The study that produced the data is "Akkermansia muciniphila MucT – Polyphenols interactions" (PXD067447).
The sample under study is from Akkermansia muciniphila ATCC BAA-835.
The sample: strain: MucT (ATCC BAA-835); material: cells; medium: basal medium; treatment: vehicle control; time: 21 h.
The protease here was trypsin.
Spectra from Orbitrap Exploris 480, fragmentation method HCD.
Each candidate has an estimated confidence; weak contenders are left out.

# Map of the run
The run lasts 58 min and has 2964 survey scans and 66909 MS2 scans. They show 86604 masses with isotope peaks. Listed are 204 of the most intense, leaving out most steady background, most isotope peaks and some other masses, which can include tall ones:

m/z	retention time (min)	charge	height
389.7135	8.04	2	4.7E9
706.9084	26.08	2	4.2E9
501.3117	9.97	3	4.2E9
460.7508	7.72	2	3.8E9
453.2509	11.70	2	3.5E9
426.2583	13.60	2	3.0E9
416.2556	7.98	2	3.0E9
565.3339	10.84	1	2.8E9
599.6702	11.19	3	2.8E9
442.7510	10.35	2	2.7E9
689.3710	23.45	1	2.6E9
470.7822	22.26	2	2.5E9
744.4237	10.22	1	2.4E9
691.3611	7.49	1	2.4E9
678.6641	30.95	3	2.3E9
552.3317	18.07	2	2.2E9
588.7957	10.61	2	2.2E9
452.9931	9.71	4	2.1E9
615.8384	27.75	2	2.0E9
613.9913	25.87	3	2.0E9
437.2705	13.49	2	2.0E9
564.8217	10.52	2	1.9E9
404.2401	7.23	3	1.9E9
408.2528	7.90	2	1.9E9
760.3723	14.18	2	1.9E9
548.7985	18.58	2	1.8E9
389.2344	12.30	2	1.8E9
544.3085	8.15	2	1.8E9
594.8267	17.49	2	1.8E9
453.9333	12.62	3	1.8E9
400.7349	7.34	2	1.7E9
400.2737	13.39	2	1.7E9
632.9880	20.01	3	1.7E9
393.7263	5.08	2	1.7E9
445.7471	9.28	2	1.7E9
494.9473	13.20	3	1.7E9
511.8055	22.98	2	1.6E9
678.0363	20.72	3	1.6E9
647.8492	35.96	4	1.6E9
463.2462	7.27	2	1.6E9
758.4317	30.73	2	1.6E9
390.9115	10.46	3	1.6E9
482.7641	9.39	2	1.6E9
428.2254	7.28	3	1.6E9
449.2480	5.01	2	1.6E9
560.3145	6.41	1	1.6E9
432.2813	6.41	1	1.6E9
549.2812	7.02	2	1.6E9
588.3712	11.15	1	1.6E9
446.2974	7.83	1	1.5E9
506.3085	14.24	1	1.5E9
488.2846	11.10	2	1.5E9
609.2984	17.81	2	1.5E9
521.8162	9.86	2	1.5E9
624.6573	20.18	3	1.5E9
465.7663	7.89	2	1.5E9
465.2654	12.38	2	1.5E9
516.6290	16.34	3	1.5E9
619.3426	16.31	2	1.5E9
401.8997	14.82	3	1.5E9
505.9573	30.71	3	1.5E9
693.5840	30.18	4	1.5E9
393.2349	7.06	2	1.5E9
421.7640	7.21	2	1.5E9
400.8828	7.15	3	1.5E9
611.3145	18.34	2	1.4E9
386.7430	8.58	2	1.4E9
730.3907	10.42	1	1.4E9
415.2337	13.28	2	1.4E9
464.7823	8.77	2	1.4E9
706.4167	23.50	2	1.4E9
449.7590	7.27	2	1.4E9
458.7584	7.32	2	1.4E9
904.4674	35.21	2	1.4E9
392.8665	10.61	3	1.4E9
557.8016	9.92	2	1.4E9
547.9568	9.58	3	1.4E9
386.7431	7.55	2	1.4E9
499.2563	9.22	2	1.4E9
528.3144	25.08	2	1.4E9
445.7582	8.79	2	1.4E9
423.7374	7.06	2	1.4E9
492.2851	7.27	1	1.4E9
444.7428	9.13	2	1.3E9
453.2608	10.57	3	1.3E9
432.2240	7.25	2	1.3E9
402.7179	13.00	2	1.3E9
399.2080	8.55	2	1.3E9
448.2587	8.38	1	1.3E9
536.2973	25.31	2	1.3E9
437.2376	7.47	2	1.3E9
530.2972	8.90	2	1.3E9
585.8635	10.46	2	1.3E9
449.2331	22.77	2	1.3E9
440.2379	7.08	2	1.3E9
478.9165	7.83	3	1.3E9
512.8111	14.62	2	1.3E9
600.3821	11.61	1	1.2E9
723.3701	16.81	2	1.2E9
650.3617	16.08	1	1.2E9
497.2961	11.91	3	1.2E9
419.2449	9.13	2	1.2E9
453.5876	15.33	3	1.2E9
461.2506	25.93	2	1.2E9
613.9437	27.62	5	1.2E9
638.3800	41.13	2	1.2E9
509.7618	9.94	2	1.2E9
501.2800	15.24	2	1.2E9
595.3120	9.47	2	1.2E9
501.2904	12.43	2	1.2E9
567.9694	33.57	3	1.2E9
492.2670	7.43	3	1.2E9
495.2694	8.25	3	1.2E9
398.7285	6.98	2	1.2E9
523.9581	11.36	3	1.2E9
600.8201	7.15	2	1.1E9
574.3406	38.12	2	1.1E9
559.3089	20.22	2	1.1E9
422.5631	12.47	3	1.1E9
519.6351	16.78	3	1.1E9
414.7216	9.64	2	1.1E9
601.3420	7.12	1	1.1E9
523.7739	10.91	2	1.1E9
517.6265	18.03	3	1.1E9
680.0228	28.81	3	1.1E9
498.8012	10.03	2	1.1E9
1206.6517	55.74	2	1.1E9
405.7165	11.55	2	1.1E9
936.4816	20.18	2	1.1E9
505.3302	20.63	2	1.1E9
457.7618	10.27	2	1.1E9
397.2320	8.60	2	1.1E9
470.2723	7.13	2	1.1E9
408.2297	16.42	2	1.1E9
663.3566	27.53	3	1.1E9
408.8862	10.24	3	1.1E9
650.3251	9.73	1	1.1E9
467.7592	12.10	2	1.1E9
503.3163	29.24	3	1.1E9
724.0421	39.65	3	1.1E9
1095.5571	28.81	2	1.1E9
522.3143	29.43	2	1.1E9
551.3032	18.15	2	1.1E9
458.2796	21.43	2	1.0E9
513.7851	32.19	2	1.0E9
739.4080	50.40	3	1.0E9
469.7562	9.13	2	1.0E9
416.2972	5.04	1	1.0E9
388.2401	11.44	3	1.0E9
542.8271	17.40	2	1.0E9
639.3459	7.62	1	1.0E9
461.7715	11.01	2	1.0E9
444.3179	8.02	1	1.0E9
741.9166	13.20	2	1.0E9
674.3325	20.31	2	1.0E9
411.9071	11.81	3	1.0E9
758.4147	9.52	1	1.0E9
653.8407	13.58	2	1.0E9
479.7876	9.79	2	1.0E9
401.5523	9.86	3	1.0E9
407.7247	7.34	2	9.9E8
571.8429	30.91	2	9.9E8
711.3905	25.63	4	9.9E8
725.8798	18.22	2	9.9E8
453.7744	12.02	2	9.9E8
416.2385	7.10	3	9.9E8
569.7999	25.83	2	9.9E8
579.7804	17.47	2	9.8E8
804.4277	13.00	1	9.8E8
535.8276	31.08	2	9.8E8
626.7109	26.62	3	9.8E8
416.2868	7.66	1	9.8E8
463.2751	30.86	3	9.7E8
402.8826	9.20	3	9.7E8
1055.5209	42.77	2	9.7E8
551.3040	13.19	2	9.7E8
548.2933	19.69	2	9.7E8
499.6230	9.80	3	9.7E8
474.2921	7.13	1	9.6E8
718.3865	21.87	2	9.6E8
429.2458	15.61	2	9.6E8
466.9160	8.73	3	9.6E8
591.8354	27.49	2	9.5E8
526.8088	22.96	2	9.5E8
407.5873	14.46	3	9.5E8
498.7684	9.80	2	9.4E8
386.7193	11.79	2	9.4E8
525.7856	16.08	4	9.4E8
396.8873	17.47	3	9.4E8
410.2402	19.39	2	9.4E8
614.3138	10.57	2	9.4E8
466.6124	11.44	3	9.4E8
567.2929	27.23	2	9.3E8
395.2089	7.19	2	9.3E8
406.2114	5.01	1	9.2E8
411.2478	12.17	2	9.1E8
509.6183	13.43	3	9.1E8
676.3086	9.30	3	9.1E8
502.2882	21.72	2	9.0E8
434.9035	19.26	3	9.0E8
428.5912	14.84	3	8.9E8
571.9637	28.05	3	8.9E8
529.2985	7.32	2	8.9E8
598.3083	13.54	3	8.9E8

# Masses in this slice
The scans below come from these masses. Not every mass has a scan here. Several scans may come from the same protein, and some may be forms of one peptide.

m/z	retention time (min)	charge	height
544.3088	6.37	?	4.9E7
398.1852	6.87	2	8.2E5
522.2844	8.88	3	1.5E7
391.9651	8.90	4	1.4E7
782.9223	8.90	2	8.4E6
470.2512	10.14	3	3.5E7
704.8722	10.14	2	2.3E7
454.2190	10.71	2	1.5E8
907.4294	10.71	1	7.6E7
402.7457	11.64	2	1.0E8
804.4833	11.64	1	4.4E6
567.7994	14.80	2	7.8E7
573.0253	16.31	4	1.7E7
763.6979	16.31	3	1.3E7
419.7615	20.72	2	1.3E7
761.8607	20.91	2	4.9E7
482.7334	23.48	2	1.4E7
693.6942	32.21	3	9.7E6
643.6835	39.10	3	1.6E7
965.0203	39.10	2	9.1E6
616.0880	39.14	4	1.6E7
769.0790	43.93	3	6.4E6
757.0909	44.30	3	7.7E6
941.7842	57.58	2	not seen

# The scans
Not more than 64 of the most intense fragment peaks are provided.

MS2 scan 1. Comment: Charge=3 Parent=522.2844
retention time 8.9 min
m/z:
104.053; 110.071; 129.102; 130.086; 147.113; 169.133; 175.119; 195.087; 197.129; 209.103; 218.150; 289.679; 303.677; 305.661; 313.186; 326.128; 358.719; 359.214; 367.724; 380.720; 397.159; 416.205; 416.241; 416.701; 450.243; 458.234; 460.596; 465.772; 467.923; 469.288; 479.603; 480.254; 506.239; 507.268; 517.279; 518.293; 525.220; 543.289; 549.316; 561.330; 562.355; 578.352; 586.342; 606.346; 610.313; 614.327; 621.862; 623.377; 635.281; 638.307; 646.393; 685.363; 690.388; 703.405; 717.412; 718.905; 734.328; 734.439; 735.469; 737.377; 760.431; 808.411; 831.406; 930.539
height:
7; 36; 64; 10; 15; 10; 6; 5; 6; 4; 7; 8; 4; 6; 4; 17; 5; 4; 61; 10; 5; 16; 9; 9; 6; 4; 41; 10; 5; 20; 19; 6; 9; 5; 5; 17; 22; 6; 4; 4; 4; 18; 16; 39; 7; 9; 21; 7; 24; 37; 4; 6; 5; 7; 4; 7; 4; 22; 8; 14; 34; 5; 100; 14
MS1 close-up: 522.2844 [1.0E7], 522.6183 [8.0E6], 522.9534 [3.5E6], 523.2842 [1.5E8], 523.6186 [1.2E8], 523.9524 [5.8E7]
Rank 1: RALAGHKPVEAMER
Confidence: 0.90
Source protein: Transcription termination factor Rho (rho, B2UQ10)
Matched peaks: immonium M at 104.053, immonium H at 110.071, y1 at 175.119, b6^2+ at 303.677, internal ALAG at 313.186, b7-18^2+ at 358.719, b7-17^2+ at 359.214, b7^2+ at 367.724, y7^2+ at 416.205, b5 at 469.288, y8^2+ at 480.254, y4 at 506.239, a6 at 578.352, b6 at 606.346, y5 at 635.281, b7-17 at 717.412, b7 at 734.439, y7 at 831.406
Probable second peptide in the scan: MGHAGAIVAGGKGTAAAK, 3+, precursor 523.28. Ions: y1 at 147.113, y2 at 218.150, b3 at 326.128, y6 at 518.293, b6 at 525.220, b7 at 638.307, y8 at 703.405, b8 at 737.377, y9 at 760.431, b9 at 808.411, y11 at 930.539

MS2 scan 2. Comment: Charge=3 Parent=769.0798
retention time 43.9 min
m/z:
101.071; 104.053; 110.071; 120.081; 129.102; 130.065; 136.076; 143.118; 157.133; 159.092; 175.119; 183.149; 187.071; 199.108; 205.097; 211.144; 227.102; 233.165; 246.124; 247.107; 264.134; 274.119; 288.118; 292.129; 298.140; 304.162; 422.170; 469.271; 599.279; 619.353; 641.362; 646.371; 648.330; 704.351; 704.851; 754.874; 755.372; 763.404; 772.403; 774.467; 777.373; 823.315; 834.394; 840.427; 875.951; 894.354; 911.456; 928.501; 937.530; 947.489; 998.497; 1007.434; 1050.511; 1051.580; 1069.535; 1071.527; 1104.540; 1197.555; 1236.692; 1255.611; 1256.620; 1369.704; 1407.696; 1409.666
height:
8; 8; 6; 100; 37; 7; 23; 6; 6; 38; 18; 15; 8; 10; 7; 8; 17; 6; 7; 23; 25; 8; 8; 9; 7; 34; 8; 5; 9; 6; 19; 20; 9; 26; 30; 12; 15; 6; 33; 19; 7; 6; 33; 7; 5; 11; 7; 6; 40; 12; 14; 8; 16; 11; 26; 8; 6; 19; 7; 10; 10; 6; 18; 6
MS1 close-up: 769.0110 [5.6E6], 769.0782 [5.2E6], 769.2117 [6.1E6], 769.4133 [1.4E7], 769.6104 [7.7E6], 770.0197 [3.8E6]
Rank 1: REELIMPEAWLYKMNLIR
Confidence: 0.99
Source protein: Transcription termination factor Rho (rho, B2UQ10)
Matched peaks: immonium M at 104.053, immonium Y at 136.076, immonium W at 159.092, y1 at 175.119, internal PEA at 298.140, y7^2+ at 469.271, b5 at 641.362, y5 at 646.371, b6-17 at 755.372, parent-17^3+ at 763.404, b6 at 772.403, y6 at 774.467, y7 at 937.530, b8 at 998.497, b9 at 1069.535, y9 at 1236.692, b10 at 1255.611, b10 13C at 1256.620

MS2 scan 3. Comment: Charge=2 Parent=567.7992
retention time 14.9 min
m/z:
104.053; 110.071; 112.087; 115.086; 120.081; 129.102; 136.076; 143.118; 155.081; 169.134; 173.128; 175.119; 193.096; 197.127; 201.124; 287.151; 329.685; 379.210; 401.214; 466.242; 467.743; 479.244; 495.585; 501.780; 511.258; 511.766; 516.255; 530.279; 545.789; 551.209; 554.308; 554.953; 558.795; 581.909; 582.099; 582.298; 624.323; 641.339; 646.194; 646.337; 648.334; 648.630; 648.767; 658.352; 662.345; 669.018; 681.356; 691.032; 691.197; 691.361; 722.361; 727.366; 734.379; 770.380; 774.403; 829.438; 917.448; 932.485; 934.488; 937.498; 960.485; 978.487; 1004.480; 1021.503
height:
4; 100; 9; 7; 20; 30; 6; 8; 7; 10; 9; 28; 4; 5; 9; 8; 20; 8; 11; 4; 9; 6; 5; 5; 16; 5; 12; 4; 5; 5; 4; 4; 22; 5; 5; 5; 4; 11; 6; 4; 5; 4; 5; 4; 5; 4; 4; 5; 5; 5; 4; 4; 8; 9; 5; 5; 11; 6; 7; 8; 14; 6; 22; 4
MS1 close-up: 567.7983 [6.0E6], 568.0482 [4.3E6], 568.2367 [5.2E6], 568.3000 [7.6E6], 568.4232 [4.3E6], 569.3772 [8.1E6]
Rank 1: ISFETRPER
Confidence: 0.98
Source protein: Transcription termination factor Rho (rho, B2UQ10)
Matched peaks: immonium R-17 at 112.087, immonium F at 120.081, a2 at 173.128, y1 at 175.119, b2 at 201.124, y5^2+ at 329.685, y3 at 401.214, y7^2+ at 467.743, y8^2+ at 511.258, parent-18^2+ at 558.795, y5-17 at 641.339, y5 at 658.352, b6 at 734.379, y6-17 at 770.380, y7-17 at 917.448, a8 at 932.485, y7 at 934.488, b8 at 960.485, y8-17 at 1004.480, y8 at 1021.503

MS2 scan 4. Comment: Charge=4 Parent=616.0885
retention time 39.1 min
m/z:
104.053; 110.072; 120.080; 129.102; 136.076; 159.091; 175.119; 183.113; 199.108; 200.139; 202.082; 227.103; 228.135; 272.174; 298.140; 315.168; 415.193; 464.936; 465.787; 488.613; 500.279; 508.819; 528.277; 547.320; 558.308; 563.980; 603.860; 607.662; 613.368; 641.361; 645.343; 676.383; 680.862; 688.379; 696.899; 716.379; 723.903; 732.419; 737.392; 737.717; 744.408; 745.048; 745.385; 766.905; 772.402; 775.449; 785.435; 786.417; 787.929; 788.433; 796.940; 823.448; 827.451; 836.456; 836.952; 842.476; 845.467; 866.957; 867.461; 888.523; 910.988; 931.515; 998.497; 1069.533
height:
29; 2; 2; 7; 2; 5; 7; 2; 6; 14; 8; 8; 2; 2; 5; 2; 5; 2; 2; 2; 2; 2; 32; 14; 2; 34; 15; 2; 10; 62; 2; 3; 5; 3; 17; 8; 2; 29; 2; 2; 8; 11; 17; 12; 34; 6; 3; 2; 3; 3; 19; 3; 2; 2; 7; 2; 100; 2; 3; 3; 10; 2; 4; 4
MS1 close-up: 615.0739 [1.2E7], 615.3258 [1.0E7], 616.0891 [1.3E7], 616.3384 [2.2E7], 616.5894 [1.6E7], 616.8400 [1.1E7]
Relative to scan 2, this peptide measures about 156.11 Da heavier. Shared peaks include that scan's b5, b6, b8, b9 and y1. Moved by the same mass, divided by the ion's charge: that scan's y7^2+ to 547.320 (y8^2+ here).
Rank 1: REELIMPEAWLYKMNLIRR
Confidence: 0.99
Source protein: Transcription termination factor Rho (rho, B2UQ10)
Matched peaks: immonium M at 104.053, immonium Y at 136.076, immonium W at 159.091, y1 at 175.119, internal PE-28 at 199.108, internal NL-28 at 200.139, internal PE at 227.103, internal NL at 228.135, internal PEA at 298.140, b3 at 415.193, y10^3+ at 464.936, y7^2+ at 465.787, y11^3+ at 488.613, a4 at 500.279, b4 at 528.277, y8^2+ at 547.320, y13^3+ at 563.980, y9^2+ at 603.860, y14^3+ at 607.662, a5 at 613.368, b5 at 641.361, y10^2+ at 696.899, y11-17^2+ at 723.903, y11^2+ at 732.419, a6 at 744.408, b6 at 772.402, y12-18^2+ at 787.929, y12-17^2+ at 788.433, y12^2+ at 796.940, y13-18^2+ at 836.456, y13-17^2+ at 836.952, y13^2+ at 845.467, y14^2+ at 910.988, b8 at 998.497, b9 at 1069.533

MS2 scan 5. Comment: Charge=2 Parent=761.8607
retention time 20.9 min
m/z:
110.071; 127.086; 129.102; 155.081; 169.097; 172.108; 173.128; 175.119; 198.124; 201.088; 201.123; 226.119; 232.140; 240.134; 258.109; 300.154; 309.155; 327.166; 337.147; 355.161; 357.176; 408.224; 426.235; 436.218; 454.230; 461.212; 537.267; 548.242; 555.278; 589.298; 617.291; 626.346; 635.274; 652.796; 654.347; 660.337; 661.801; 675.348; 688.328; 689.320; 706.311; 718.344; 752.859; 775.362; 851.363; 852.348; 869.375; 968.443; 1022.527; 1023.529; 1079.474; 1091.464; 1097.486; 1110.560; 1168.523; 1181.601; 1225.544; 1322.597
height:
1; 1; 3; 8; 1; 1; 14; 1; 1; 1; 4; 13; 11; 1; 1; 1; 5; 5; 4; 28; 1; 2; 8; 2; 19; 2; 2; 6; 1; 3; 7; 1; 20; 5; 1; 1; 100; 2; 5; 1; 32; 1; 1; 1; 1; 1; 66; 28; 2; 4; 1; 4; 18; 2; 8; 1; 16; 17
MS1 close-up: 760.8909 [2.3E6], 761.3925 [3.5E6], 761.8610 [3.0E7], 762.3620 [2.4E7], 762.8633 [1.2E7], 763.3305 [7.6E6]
Rank 1: SLPGAEVYASSNDGR
Confidence: 0.99
Source protein: Transcription termination factor Rho (rho, B2UQ10)
Matched peaks: internal PG-28 at 127.086, internal PG at 155.081, a2 at 173.128, y1 at 175.119, internal AE at 201.088, b2 at 201.123, internal PGA at 226.119, y2 at 232.140, internal GAE at 258.109, internal AEV at 300.154, internal PGAE at 355.161, internal GAEV at 357.176, b5-18 at 408.224, b5 at 426.235, internal PGAEV at 454.230, y4 at 461.212, b6-18 at 537.267, y5 at 548.242, b6 at 555.278, internal PGAEVY at 617.291, a7 at 626.346, y6 at 635.274, y13-18^2+ at 652.796, b7 at 654.347, y13^2+ at 661.801, y7 at 706.311, y14^2+ at 718.344, parent-18^2+ at 752.859, y8-18 at 851.363, y8-17 at 852.348, y8 at 869.375, y9 at 968.443, y10-18 at 1079.474, y10 at 1097.486, y11 at 1168.523, y12 at 1225.544, y13 at 1322.597

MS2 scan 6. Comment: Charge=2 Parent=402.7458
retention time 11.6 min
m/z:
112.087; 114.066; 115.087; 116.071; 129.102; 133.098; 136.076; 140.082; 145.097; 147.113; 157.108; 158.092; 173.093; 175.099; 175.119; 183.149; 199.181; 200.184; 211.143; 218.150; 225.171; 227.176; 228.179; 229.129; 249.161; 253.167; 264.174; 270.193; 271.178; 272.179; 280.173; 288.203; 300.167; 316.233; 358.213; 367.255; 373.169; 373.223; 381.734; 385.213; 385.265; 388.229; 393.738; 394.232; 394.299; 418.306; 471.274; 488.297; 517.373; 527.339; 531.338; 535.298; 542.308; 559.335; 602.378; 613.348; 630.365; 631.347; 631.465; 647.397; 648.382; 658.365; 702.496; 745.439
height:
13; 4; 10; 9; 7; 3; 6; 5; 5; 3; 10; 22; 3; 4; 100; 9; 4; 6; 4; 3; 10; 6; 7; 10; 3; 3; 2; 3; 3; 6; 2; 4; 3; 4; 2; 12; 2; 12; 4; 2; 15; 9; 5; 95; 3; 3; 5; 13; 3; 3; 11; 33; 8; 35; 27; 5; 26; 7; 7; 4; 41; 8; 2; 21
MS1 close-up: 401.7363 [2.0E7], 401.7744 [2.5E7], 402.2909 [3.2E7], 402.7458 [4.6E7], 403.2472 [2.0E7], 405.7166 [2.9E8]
Rank 1: RLFAAAR
Confidence: 0.99
Source protein: Transcription termination factor Rho (rho, B2UQ10)
Matched peaks: immonium R-17 at 112.087, y1-18 at 157.108, y1-17 at 158.092, y1 at 175.119, y2-17 at 229.129, b2-17 at 253.167, b2 at 270.193, b5^2+ at 280.173, y3-17 at 300.167, y4 at 388.229, parent-18^2+ at 393.738, parent-17^2+ at 394.232, b4-17 at 471.274, b4 at 488.297, a5 at 531.338, y5 at 535.298, b5-17 at 542.308, b5 at 559.335, b6-17 at 613.348, y6 at 648.382

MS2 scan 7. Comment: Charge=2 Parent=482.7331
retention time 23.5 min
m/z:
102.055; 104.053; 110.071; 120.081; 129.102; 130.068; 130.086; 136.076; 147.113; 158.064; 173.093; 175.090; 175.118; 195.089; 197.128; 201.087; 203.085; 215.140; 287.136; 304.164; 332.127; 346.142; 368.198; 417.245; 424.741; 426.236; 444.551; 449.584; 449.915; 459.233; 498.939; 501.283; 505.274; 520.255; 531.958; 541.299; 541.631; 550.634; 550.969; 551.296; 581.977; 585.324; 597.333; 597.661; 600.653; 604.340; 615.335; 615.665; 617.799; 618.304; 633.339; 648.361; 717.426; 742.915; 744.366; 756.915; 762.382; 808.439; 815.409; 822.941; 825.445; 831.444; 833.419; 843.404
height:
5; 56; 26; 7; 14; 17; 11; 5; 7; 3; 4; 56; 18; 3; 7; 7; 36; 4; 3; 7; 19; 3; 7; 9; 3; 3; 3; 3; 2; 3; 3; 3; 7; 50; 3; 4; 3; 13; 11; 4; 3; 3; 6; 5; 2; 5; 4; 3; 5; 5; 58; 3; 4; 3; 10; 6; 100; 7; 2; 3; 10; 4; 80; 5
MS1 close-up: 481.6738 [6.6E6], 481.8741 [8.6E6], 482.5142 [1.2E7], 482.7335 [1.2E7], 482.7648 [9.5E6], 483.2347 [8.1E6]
Rank 1: MAELCIER
Confidence: 0.99
Source protein: Transcription termination factor Rho (rho, B2UQ10)
Matched peaks: immonium E at 102.055, immonium M at 104.053, internal AE-28 at 173.093, a2 at 175.090, y1 at 175.118, internal AE at 201.087, b2 at 203.085, y2-17 at 287.136, y2 at 304.164, b3 at 332.127, internal ELC at 346.142, y3 at 417.245, y4 at 520.255, y5 at 633.339, y6-18 at 744.366, y6 at 762.382, y7-18 at 815.409, y7 at 833.419

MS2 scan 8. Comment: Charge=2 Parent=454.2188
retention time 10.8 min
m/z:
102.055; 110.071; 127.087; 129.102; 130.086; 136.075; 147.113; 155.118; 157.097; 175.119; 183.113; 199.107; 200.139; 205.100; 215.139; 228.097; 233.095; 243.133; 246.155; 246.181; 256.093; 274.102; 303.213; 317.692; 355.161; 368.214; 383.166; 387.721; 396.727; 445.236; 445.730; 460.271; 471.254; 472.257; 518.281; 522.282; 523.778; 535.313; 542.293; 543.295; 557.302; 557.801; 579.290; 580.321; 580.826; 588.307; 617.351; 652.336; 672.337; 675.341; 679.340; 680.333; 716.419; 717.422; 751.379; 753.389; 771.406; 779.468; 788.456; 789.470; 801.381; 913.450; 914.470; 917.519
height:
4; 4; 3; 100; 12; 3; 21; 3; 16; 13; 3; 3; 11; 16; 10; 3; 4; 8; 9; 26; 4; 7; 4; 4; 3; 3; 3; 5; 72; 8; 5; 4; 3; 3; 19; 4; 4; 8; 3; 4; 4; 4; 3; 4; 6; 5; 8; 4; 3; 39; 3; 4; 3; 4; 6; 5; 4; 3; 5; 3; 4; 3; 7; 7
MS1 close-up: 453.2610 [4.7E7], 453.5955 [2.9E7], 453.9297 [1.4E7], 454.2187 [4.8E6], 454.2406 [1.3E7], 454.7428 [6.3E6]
Rank 1: TMSGGIDAR
Confidence: 0.90
Source protein: Transcription termination factor Rho (rho, B2UQ10)
Matched peaks: y1 at 175.119, a2 at 205.100, b2 at 233.095, y2 at 246.155, y6 at 588.307, y7 at 675.341

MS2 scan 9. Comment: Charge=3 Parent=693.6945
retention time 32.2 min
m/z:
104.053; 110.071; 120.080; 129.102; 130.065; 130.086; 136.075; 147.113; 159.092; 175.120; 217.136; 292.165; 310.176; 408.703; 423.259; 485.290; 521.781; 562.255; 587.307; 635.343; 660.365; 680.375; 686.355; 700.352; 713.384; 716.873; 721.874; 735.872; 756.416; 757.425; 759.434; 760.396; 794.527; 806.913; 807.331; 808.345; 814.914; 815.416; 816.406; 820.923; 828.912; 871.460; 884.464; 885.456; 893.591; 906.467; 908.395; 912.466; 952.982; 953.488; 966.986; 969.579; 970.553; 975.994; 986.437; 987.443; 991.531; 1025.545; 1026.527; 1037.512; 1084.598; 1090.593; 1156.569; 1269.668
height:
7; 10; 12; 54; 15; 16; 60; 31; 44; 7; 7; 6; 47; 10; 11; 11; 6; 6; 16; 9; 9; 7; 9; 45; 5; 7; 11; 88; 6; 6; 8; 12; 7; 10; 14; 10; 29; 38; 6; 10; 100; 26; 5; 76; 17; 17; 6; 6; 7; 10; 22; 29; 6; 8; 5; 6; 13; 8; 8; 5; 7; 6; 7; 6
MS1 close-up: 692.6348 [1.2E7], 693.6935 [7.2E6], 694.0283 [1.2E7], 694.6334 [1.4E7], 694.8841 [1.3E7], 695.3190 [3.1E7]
Rank 1: SGTRREELIMPEAWLYK
Confidence: 0.99
Source protein: Transcription termination factor Rho (rho, B2UQ10)
Matched peaks: immonium M at 104.053, y1-18 at 129.102, y1-17 at 130.086, immonium Y at 136.075, y1 at 147.113, immonium W at 159.092, y2-18 at 292.165, y2 at 310.176, b7^2+ at 408.703, y3 at 423.259, b9^2+ at 521.781, b10^2+ at 587.307, y5 at 680.375, b12^2+ at 700.352, b13^2+ at 735.872, b14^2+ at 828.912, b15^2+ at 885.456, y7 at 906.467, b16^2+ at 966.986, b9-17 at 1025.545, y8 at 1037.512, b10-17 at 1156.569
Probable second peptide in the scan: APIKLITGVYAQSYGQDPLVEEVRK, 4+, precursor 694.38. Ions: y5 at 660.365, y6 at 759.434, y8 at 969.579, y9 at 1084.598

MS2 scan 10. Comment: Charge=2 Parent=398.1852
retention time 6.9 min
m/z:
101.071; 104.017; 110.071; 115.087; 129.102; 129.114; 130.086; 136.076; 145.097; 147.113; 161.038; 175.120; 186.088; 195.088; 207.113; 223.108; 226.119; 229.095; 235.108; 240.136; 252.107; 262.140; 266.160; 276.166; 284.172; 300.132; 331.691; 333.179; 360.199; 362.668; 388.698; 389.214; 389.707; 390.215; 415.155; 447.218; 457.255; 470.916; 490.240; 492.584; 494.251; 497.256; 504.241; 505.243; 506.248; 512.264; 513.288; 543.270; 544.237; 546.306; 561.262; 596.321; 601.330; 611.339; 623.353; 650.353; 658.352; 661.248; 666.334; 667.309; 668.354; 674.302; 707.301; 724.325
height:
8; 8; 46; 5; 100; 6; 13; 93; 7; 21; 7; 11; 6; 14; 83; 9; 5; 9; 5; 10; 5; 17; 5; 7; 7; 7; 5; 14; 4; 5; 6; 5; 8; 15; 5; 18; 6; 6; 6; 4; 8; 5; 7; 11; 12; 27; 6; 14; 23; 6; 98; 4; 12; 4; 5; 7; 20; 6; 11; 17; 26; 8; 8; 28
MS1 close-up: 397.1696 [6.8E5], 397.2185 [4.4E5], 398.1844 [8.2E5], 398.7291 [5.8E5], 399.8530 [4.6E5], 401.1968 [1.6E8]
Rank 1: AYNNADK
Confidence: 0.99
Source protein: Transcription termination factor Rho (rho, B2UQ10)
Matched peaks: y1-18 at 129.102, y1-17 at 130.086, immonium Y at 136.076, y1 at 147.113, internal NA at 186.088, a2 at 207.113, internal NN at 229.095, b2 at 235.108, y2 at 262.140, internal NNA at 300.132, y3 at 333.179, y6^2+ at 362.668, internal NNAD at 415.155, y4 at 447.218, y5-17 at 544.237, y5 at 561.262, y6-17 at 707.301, y6 at 724.325

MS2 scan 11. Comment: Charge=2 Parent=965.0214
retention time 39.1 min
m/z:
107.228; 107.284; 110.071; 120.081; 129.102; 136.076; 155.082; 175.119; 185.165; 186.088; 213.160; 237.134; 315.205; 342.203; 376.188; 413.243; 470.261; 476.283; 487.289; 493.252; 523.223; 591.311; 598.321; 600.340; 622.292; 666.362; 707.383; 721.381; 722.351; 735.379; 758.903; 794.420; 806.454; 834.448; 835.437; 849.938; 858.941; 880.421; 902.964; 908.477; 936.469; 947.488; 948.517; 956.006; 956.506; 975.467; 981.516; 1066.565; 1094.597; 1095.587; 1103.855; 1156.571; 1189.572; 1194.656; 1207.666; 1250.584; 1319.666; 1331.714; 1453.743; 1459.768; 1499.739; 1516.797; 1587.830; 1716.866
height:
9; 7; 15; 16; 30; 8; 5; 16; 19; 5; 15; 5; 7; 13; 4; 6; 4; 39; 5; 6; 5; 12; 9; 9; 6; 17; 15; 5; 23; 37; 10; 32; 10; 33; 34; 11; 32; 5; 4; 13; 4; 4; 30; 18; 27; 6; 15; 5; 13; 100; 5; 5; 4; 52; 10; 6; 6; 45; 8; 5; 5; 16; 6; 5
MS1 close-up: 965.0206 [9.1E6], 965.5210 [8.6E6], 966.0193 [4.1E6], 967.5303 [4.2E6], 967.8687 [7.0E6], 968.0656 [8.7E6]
Rank 1: LVEAGQHVFLLMDSITR
Confidence: 0.99
Source protein: Transcription termination factor Rho (rho, B2UQ10)
Matched peaks: immonium H at 110.071, immonium F at 120.081, y1 at 175.119, a2 at 185.165, internal GQ at 186.088, b2 at 213.160, internal HV at 237.134, b3 at 342.203, b4 at 413.243, b5 at 470.261, y4 at 476.283, y5 at 591.311, b6 at 598.321, y11^2+ at 666.362, a7 at 707.383, y12-18^2+ at 721.381, y6 at 722.351, b7 at 735.379, y13^2+ at 758.903, y14^2+ at 794.420, a8 at 806.454, b8 at 834.448, y7 at 835.437, y15-18^2+ at 849.938, y15^2+ at 858.941, y16^2+ at 908.477, y8 at 948.517, parent-18^2+ at 956.006, parent-17^2+ at 956.506, b9 at 981.516, b10 at 1094.597, y9 at 1095.587, y10 at 1194.656, y11 at 1331.714, b13 at 1453.743, y12 at 1459.768, y13 at 1516.797, y14 at 1587.830, y15 at 1716.866

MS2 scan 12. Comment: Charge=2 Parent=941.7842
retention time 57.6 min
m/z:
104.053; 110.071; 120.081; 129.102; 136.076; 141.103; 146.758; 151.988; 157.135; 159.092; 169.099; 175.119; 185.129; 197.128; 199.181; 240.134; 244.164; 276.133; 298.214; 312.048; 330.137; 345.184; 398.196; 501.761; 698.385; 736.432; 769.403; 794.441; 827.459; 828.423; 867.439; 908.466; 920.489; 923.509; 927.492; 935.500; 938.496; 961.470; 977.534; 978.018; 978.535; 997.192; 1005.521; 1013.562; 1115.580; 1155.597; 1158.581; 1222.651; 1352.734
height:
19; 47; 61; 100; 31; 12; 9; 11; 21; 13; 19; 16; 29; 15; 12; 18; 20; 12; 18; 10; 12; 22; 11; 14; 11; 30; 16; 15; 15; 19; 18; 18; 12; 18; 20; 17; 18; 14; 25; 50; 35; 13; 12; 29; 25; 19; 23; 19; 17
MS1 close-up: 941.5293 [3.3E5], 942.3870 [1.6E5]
Rank 1: no confident match

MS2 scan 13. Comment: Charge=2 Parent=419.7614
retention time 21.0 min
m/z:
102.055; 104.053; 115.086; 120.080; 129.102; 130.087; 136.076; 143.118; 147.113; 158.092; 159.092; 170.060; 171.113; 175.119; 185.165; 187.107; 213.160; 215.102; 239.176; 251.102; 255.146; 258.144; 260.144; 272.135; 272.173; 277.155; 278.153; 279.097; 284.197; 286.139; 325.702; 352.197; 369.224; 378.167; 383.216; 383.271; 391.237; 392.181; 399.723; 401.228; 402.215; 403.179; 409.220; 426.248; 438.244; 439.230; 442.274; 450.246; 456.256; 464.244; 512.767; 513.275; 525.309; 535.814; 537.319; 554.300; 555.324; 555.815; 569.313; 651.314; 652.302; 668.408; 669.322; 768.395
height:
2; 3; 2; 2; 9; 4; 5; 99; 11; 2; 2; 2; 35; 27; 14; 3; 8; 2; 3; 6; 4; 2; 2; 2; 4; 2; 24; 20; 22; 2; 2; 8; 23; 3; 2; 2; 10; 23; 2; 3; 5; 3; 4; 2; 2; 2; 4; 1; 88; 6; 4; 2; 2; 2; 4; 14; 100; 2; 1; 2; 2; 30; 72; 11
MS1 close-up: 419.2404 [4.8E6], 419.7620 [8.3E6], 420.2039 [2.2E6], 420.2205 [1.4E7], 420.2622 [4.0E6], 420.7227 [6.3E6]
Rank 1: GLIVSPPR
Confidence: 0.99
Source protein: Transcription termination factor Rho (rho, B2UQ10)
Matched peaks: a2 at 143.118, y1-17 at 158.092, b2 at 171.113, y1 at 175.119, internal IV-28 at 185.165, internal VS at 187.107, internal IV at 213.160, y2-17 at 255.146, y2 at 272.173, b3 at 284.197, y6-18^2+ at 325.702, y3-17 at 352.197, y3 at 369.224, y4-18 at 438.244, y4-17 at 439.230, y4 at 456.256, y5-18 at 537.319, y5 at 555.324, y6 at 668.408

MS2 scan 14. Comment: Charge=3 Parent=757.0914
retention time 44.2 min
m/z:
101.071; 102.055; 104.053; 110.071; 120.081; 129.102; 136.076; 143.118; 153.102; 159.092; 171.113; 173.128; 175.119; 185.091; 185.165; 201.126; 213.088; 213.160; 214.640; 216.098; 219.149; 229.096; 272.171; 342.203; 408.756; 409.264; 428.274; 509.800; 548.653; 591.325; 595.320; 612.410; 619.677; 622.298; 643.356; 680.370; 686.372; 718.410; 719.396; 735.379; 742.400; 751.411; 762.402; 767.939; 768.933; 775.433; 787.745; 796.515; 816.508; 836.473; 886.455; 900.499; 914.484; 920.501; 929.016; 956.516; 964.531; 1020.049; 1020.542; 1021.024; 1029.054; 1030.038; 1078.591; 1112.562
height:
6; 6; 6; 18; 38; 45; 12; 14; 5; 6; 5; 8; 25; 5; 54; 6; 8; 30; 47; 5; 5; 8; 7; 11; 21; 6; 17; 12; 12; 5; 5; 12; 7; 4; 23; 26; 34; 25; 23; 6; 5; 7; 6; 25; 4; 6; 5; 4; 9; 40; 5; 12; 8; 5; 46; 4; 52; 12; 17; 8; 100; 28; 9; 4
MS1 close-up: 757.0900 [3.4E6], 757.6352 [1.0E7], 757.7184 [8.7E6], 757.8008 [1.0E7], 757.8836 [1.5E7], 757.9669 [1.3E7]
Against scan 11, this peptide measures about 340.22 Da heavier. Recurring here: scan 11's b2, b3, b7 and y1. Moved by the same mass, divided by the ion's charge: scan 11's y4 to 816.508 (y7 here), y11^2+ to 836.473 (y14^2+ here), y13^2+ to 929.016 (y16^2+ here), y14^2+ to 964.531 (y17^2+ here), y15^2+ to 1029.054 (y18^2+ here).
Rank 1: LVEAGQHVFLLMDSITRLAR
Confidence: 0.99
Source protein: Transcription termination factor Rho (rho, B2UQ10)
Matched peaks: immonium Q at 101.071, immonium E at 102.055, immonium M at 104.053, immonium H at 110.071, immonium F at 120.081, internal SI-28 at 173.128, y1 at 175.119, a2 at 185.165, internal SI at 201.126, b2 at 213.160, b3 at 342.203, y7^2+ at 408.756, y17^3+ at 643.356, y18^3+ at 686.372, y12^2+ at 718.410, y19^3+ at 719.396, b7 at 735.379, parent-17^3+ at 751.411, y13^2+ at 767.939, y7 at 816.508, y14^2+ at 836.473, y15^2+ at 900.499, y16-17^2+ at 920.501, y16^2+ at 929.016, y17^2+ at 964.531, y18-18^2+ at 1020.049, y18-17^2+ at 1020.542, y18^2+ at 1029.054, y19^2+ at 1078.591

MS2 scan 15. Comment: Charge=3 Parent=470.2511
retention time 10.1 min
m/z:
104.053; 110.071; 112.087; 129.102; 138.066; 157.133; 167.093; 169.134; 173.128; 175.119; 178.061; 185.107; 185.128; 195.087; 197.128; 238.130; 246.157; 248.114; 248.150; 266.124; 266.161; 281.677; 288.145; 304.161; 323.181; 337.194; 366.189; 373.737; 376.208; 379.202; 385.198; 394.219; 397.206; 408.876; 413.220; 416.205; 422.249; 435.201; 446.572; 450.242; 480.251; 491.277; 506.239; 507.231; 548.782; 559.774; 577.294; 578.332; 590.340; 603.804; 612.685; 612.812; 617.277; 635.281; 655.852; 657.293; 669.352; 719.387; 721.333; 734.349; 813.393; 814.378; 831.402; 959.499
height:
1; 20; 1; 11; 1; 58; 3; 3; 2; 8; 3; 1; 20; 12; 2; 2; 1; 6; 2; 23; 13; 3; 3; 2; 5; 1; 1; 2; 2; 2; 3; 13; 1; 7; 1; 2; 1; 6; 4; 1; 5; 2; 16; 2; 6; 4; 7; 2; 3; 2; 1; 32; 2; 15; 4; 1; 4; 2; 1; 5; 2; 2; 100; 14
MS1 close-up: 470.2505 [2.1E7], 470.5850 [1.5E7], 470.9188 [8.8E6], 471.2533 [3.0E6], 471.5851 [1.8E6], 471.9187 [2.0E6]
Compared with scan 1, this peptide measures about 156.10 Da lighter. Shared peaks include that scan's y1, y4, y5, y7, y7^2+ and y8^2+. Moved by the same mass: scan 1's b6 to 450.242 (b5 here).
Rank 1: ALAGHKPVEAMER
Confidence: 0.99
Source protein: Transcription termination factor Rho (rho, B2UQ10)
Matched peaks: immonium M at 104.053, immonium H at 110.071, immonium R-17 at 112.087, a2 at 157.133, internal GH-28 at 167.093, internal PV-28 at 169.134, y1 at 175.119, b2 at 185.128, internal GH at 195.087, internal PV at 197.128, internal AGH at 266.124, internal HK at 266.161, y2 at 304.161, internal GHK at 323.181, y10^3+ at 385.198, internal AGHK at 394.219, internal PVEA at 397.206, y11^3+ at 408.876, y7^2+ at 416.205, a5 at 422.249, y3 at 435.201, y12^3+ at 446.572, b5 at 450.242, y8^2+ at 480.251, y4 at 506.239, y9^2+ at 548.782, y10^2+ at 577.294, y11-18^2+ at 603.804, y11^2+ at 612.812, y5-18 at 617.277, y5 at 635.281, internal PVEAME at 657.293, y12^2+ at 669.352, y6 at 734.349, y7-18 at 813.393, y7-17 at 814.378, y7 at 831.402, y8 at 959.499

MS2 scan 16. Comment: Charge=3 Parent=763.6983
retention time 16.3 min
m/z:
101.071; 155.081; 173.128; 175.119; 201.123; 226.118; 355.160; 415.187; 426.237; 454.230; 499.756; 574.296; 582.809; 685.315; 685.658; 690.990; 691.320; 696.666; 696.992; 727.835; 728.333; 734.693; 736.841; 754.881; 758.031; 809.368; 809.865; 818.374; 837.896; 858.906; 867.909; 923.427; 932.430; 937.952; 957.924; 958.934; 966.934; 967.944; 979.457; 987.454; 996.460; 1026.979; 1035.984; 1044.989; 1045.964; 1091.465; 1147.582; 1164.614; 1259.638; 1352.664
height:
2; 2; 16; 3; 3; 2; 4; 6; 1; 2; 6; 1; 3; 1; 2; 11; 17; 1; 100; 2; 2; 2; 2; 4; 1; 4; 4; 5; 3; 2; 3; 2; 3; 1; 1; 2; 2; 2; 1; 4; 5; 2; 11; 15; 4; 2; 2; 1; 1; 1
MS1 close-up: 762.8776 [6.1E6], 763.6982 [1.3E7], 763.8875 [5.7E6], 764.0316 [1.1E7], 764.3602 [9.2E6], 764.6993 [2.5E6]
Compared with scan 5, this peptide measures about 766.37 Da heavier. The peaks in common include that scan's b2, b5 and y1. Shifted by that mass, divided by the ion's charge: scan 5's y13^2+ to 1044.989 (y19^2+ here).
Rank 1: SLPGAEVYASSNDGRVRDHCR
Confidence: 0.99
Source protein: Transcription termination factor Rho (rho, B2UQ10)
Matched peaks: a2 at 173.128, y1 at 175.119, b2 at 201.123, internal PGA at 226.118, internal PGAE at 355.160, y3 at 415.187, b5 at 426.237, internal PGAEV at 454.230, y8^2+ at 499.756, y19^3+ at 696.992, y13-18^2+ at 727.835, y13-17^2+ at 728.333, y13^2+ at 736.841, y14-18^2+ at 809.368, y14-17^2+ at 809.865, y14^2+ at 818.374, y15-18^2+ at 858.906, y15^2+ at 867.909, y16-18^2+ at 923.427, y16^2+ at 932.430, b18^2+ at 937.952, y17-18^2+ at 958.934, y17^2+ at 967.944, y18-18^2+ at 987.454, y18^2+ at 996.460, y19-18^2+ at 1035.984, y19^2+ at 1044.989

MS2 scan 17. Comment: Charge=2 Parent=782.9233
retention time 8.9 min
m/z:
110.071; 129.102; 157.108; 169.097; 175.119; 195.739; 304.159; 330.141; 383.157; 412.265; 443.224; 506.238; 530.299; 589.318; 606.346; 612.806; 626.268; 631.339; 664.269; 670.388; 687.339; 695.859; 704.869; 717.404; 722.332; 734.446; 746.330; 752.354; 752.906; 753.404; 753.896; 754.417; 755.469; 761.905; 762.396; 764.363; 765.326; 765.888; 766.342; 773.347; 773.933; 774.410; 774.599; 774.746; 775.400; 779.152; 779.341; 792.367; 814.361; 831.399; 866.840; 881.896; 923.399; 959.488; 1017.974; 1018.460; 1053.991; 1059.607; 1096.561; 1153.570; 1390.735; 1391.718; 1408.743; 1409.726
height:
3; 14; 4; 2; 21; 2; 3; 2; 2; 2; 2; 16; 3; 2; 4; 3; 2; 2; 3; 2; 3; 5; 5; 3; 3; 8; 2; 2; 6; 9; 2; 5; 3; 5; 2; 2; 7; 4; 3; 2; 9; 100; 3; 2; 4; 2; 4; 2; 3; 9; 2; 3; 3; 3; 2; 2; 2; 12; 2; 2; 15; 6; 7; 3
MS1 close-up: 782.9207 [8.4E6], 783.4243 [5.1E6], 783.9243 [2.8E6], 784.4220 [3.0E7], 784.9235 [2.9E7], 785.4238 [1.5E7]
Same neutral mass as scan 1, at another charge and at about the same time. The peaks in common include scan 1's b6, b7, y1, y4 and y7.
Rank 1: RALAGHKPVEAMER
Confidence: 0.99
Source protein: Transcription termination factor Rho (rho, B2UQ10)
Matched peaks: immonium H at 110.071, y1-18 at 157.108, y1 at 175.119, y2 at 304.159, b4 at 412.265, y4 at 506.238, b10^2+ at 530.299, b6-17 at 589.318, b6 at 606.346, y11^2+ at 612.806, b12^2+ at 631.339, b13^2+ at 695.859, y13^2+ at 704.869, b7-17 at 717.404, b7 at 734.446, parent-17^2+ at 774.410, y7-17 at 814.361, y7 at 831.399, y8 at 959.488, b10 at 1059.607, y9 at 1096.561, y10 at 1153.570, b13 at 1390.735, y13-17 at 1391.718, y13 at 1408.743

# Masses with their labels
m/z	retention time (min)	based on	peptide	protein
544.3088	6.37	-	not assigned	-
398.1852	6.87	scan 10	AYNNADK	rho
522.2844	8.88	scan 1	RALAGHKPVEAMER	rho
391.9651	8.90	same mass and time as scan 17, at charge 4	RALAGHKPVEAMER	rho
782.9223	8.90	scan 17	RALAGHKPVEAMER	rho
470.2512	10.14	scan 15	ALAGHKPVEAMER	rho
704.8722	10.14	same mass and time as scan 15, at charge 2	ALAGHKPVEAMER	rho
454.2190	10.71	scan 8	TMSGGIDAR	rho
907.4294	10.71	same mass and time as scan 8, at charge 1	TMSGGIDAR	rho
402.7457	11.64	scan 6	RLFAAAR	rho
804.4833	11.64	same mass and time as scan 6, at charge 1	RLFAAAR	rho
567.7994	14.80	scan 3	ISFETRPER	rho
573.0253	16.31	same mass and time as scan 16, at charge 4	SLPGAEVYASSNDGRVRDHCR	rho
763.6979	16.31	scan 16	SLPGAEVYASSNDGRVRDHCR	rho
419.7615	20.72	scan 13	GLIVSPPR	rho
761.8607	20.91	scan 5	SLPGAEVYASSNDGR	rho
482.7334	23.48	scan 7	MAELCIER	rho
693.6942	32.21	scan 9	SGTRREELIMPEAWLYK	rho
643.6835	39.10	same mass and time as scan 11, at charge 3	LVEAGQHVFLLMDSITR	rho
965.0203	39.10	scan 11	LVEAGQHVFLLMDSITR	rho
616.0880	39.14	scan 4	REELIMPEAWLYKMNLIRR	rho
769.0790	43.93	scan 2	REELIMPEAWLYKMNLIR	rho
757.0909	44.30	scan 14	LVEAGQHVFLLMDSITRLAR	rho
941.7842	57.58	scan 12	not assigned	-

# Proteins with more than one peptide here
- Scans 1, 2, 3, 4, 5, 6, 7, 8, 9, 10, 11, 13, 14, 15, 16 and 17: 15 peptides of Transcription termination factor Rho (rho, B2UQ10). These scans cover residues 385-393, 411-418, 460-488, 492-518, 523-531, 538-544 and 602-637 of its 659 residues.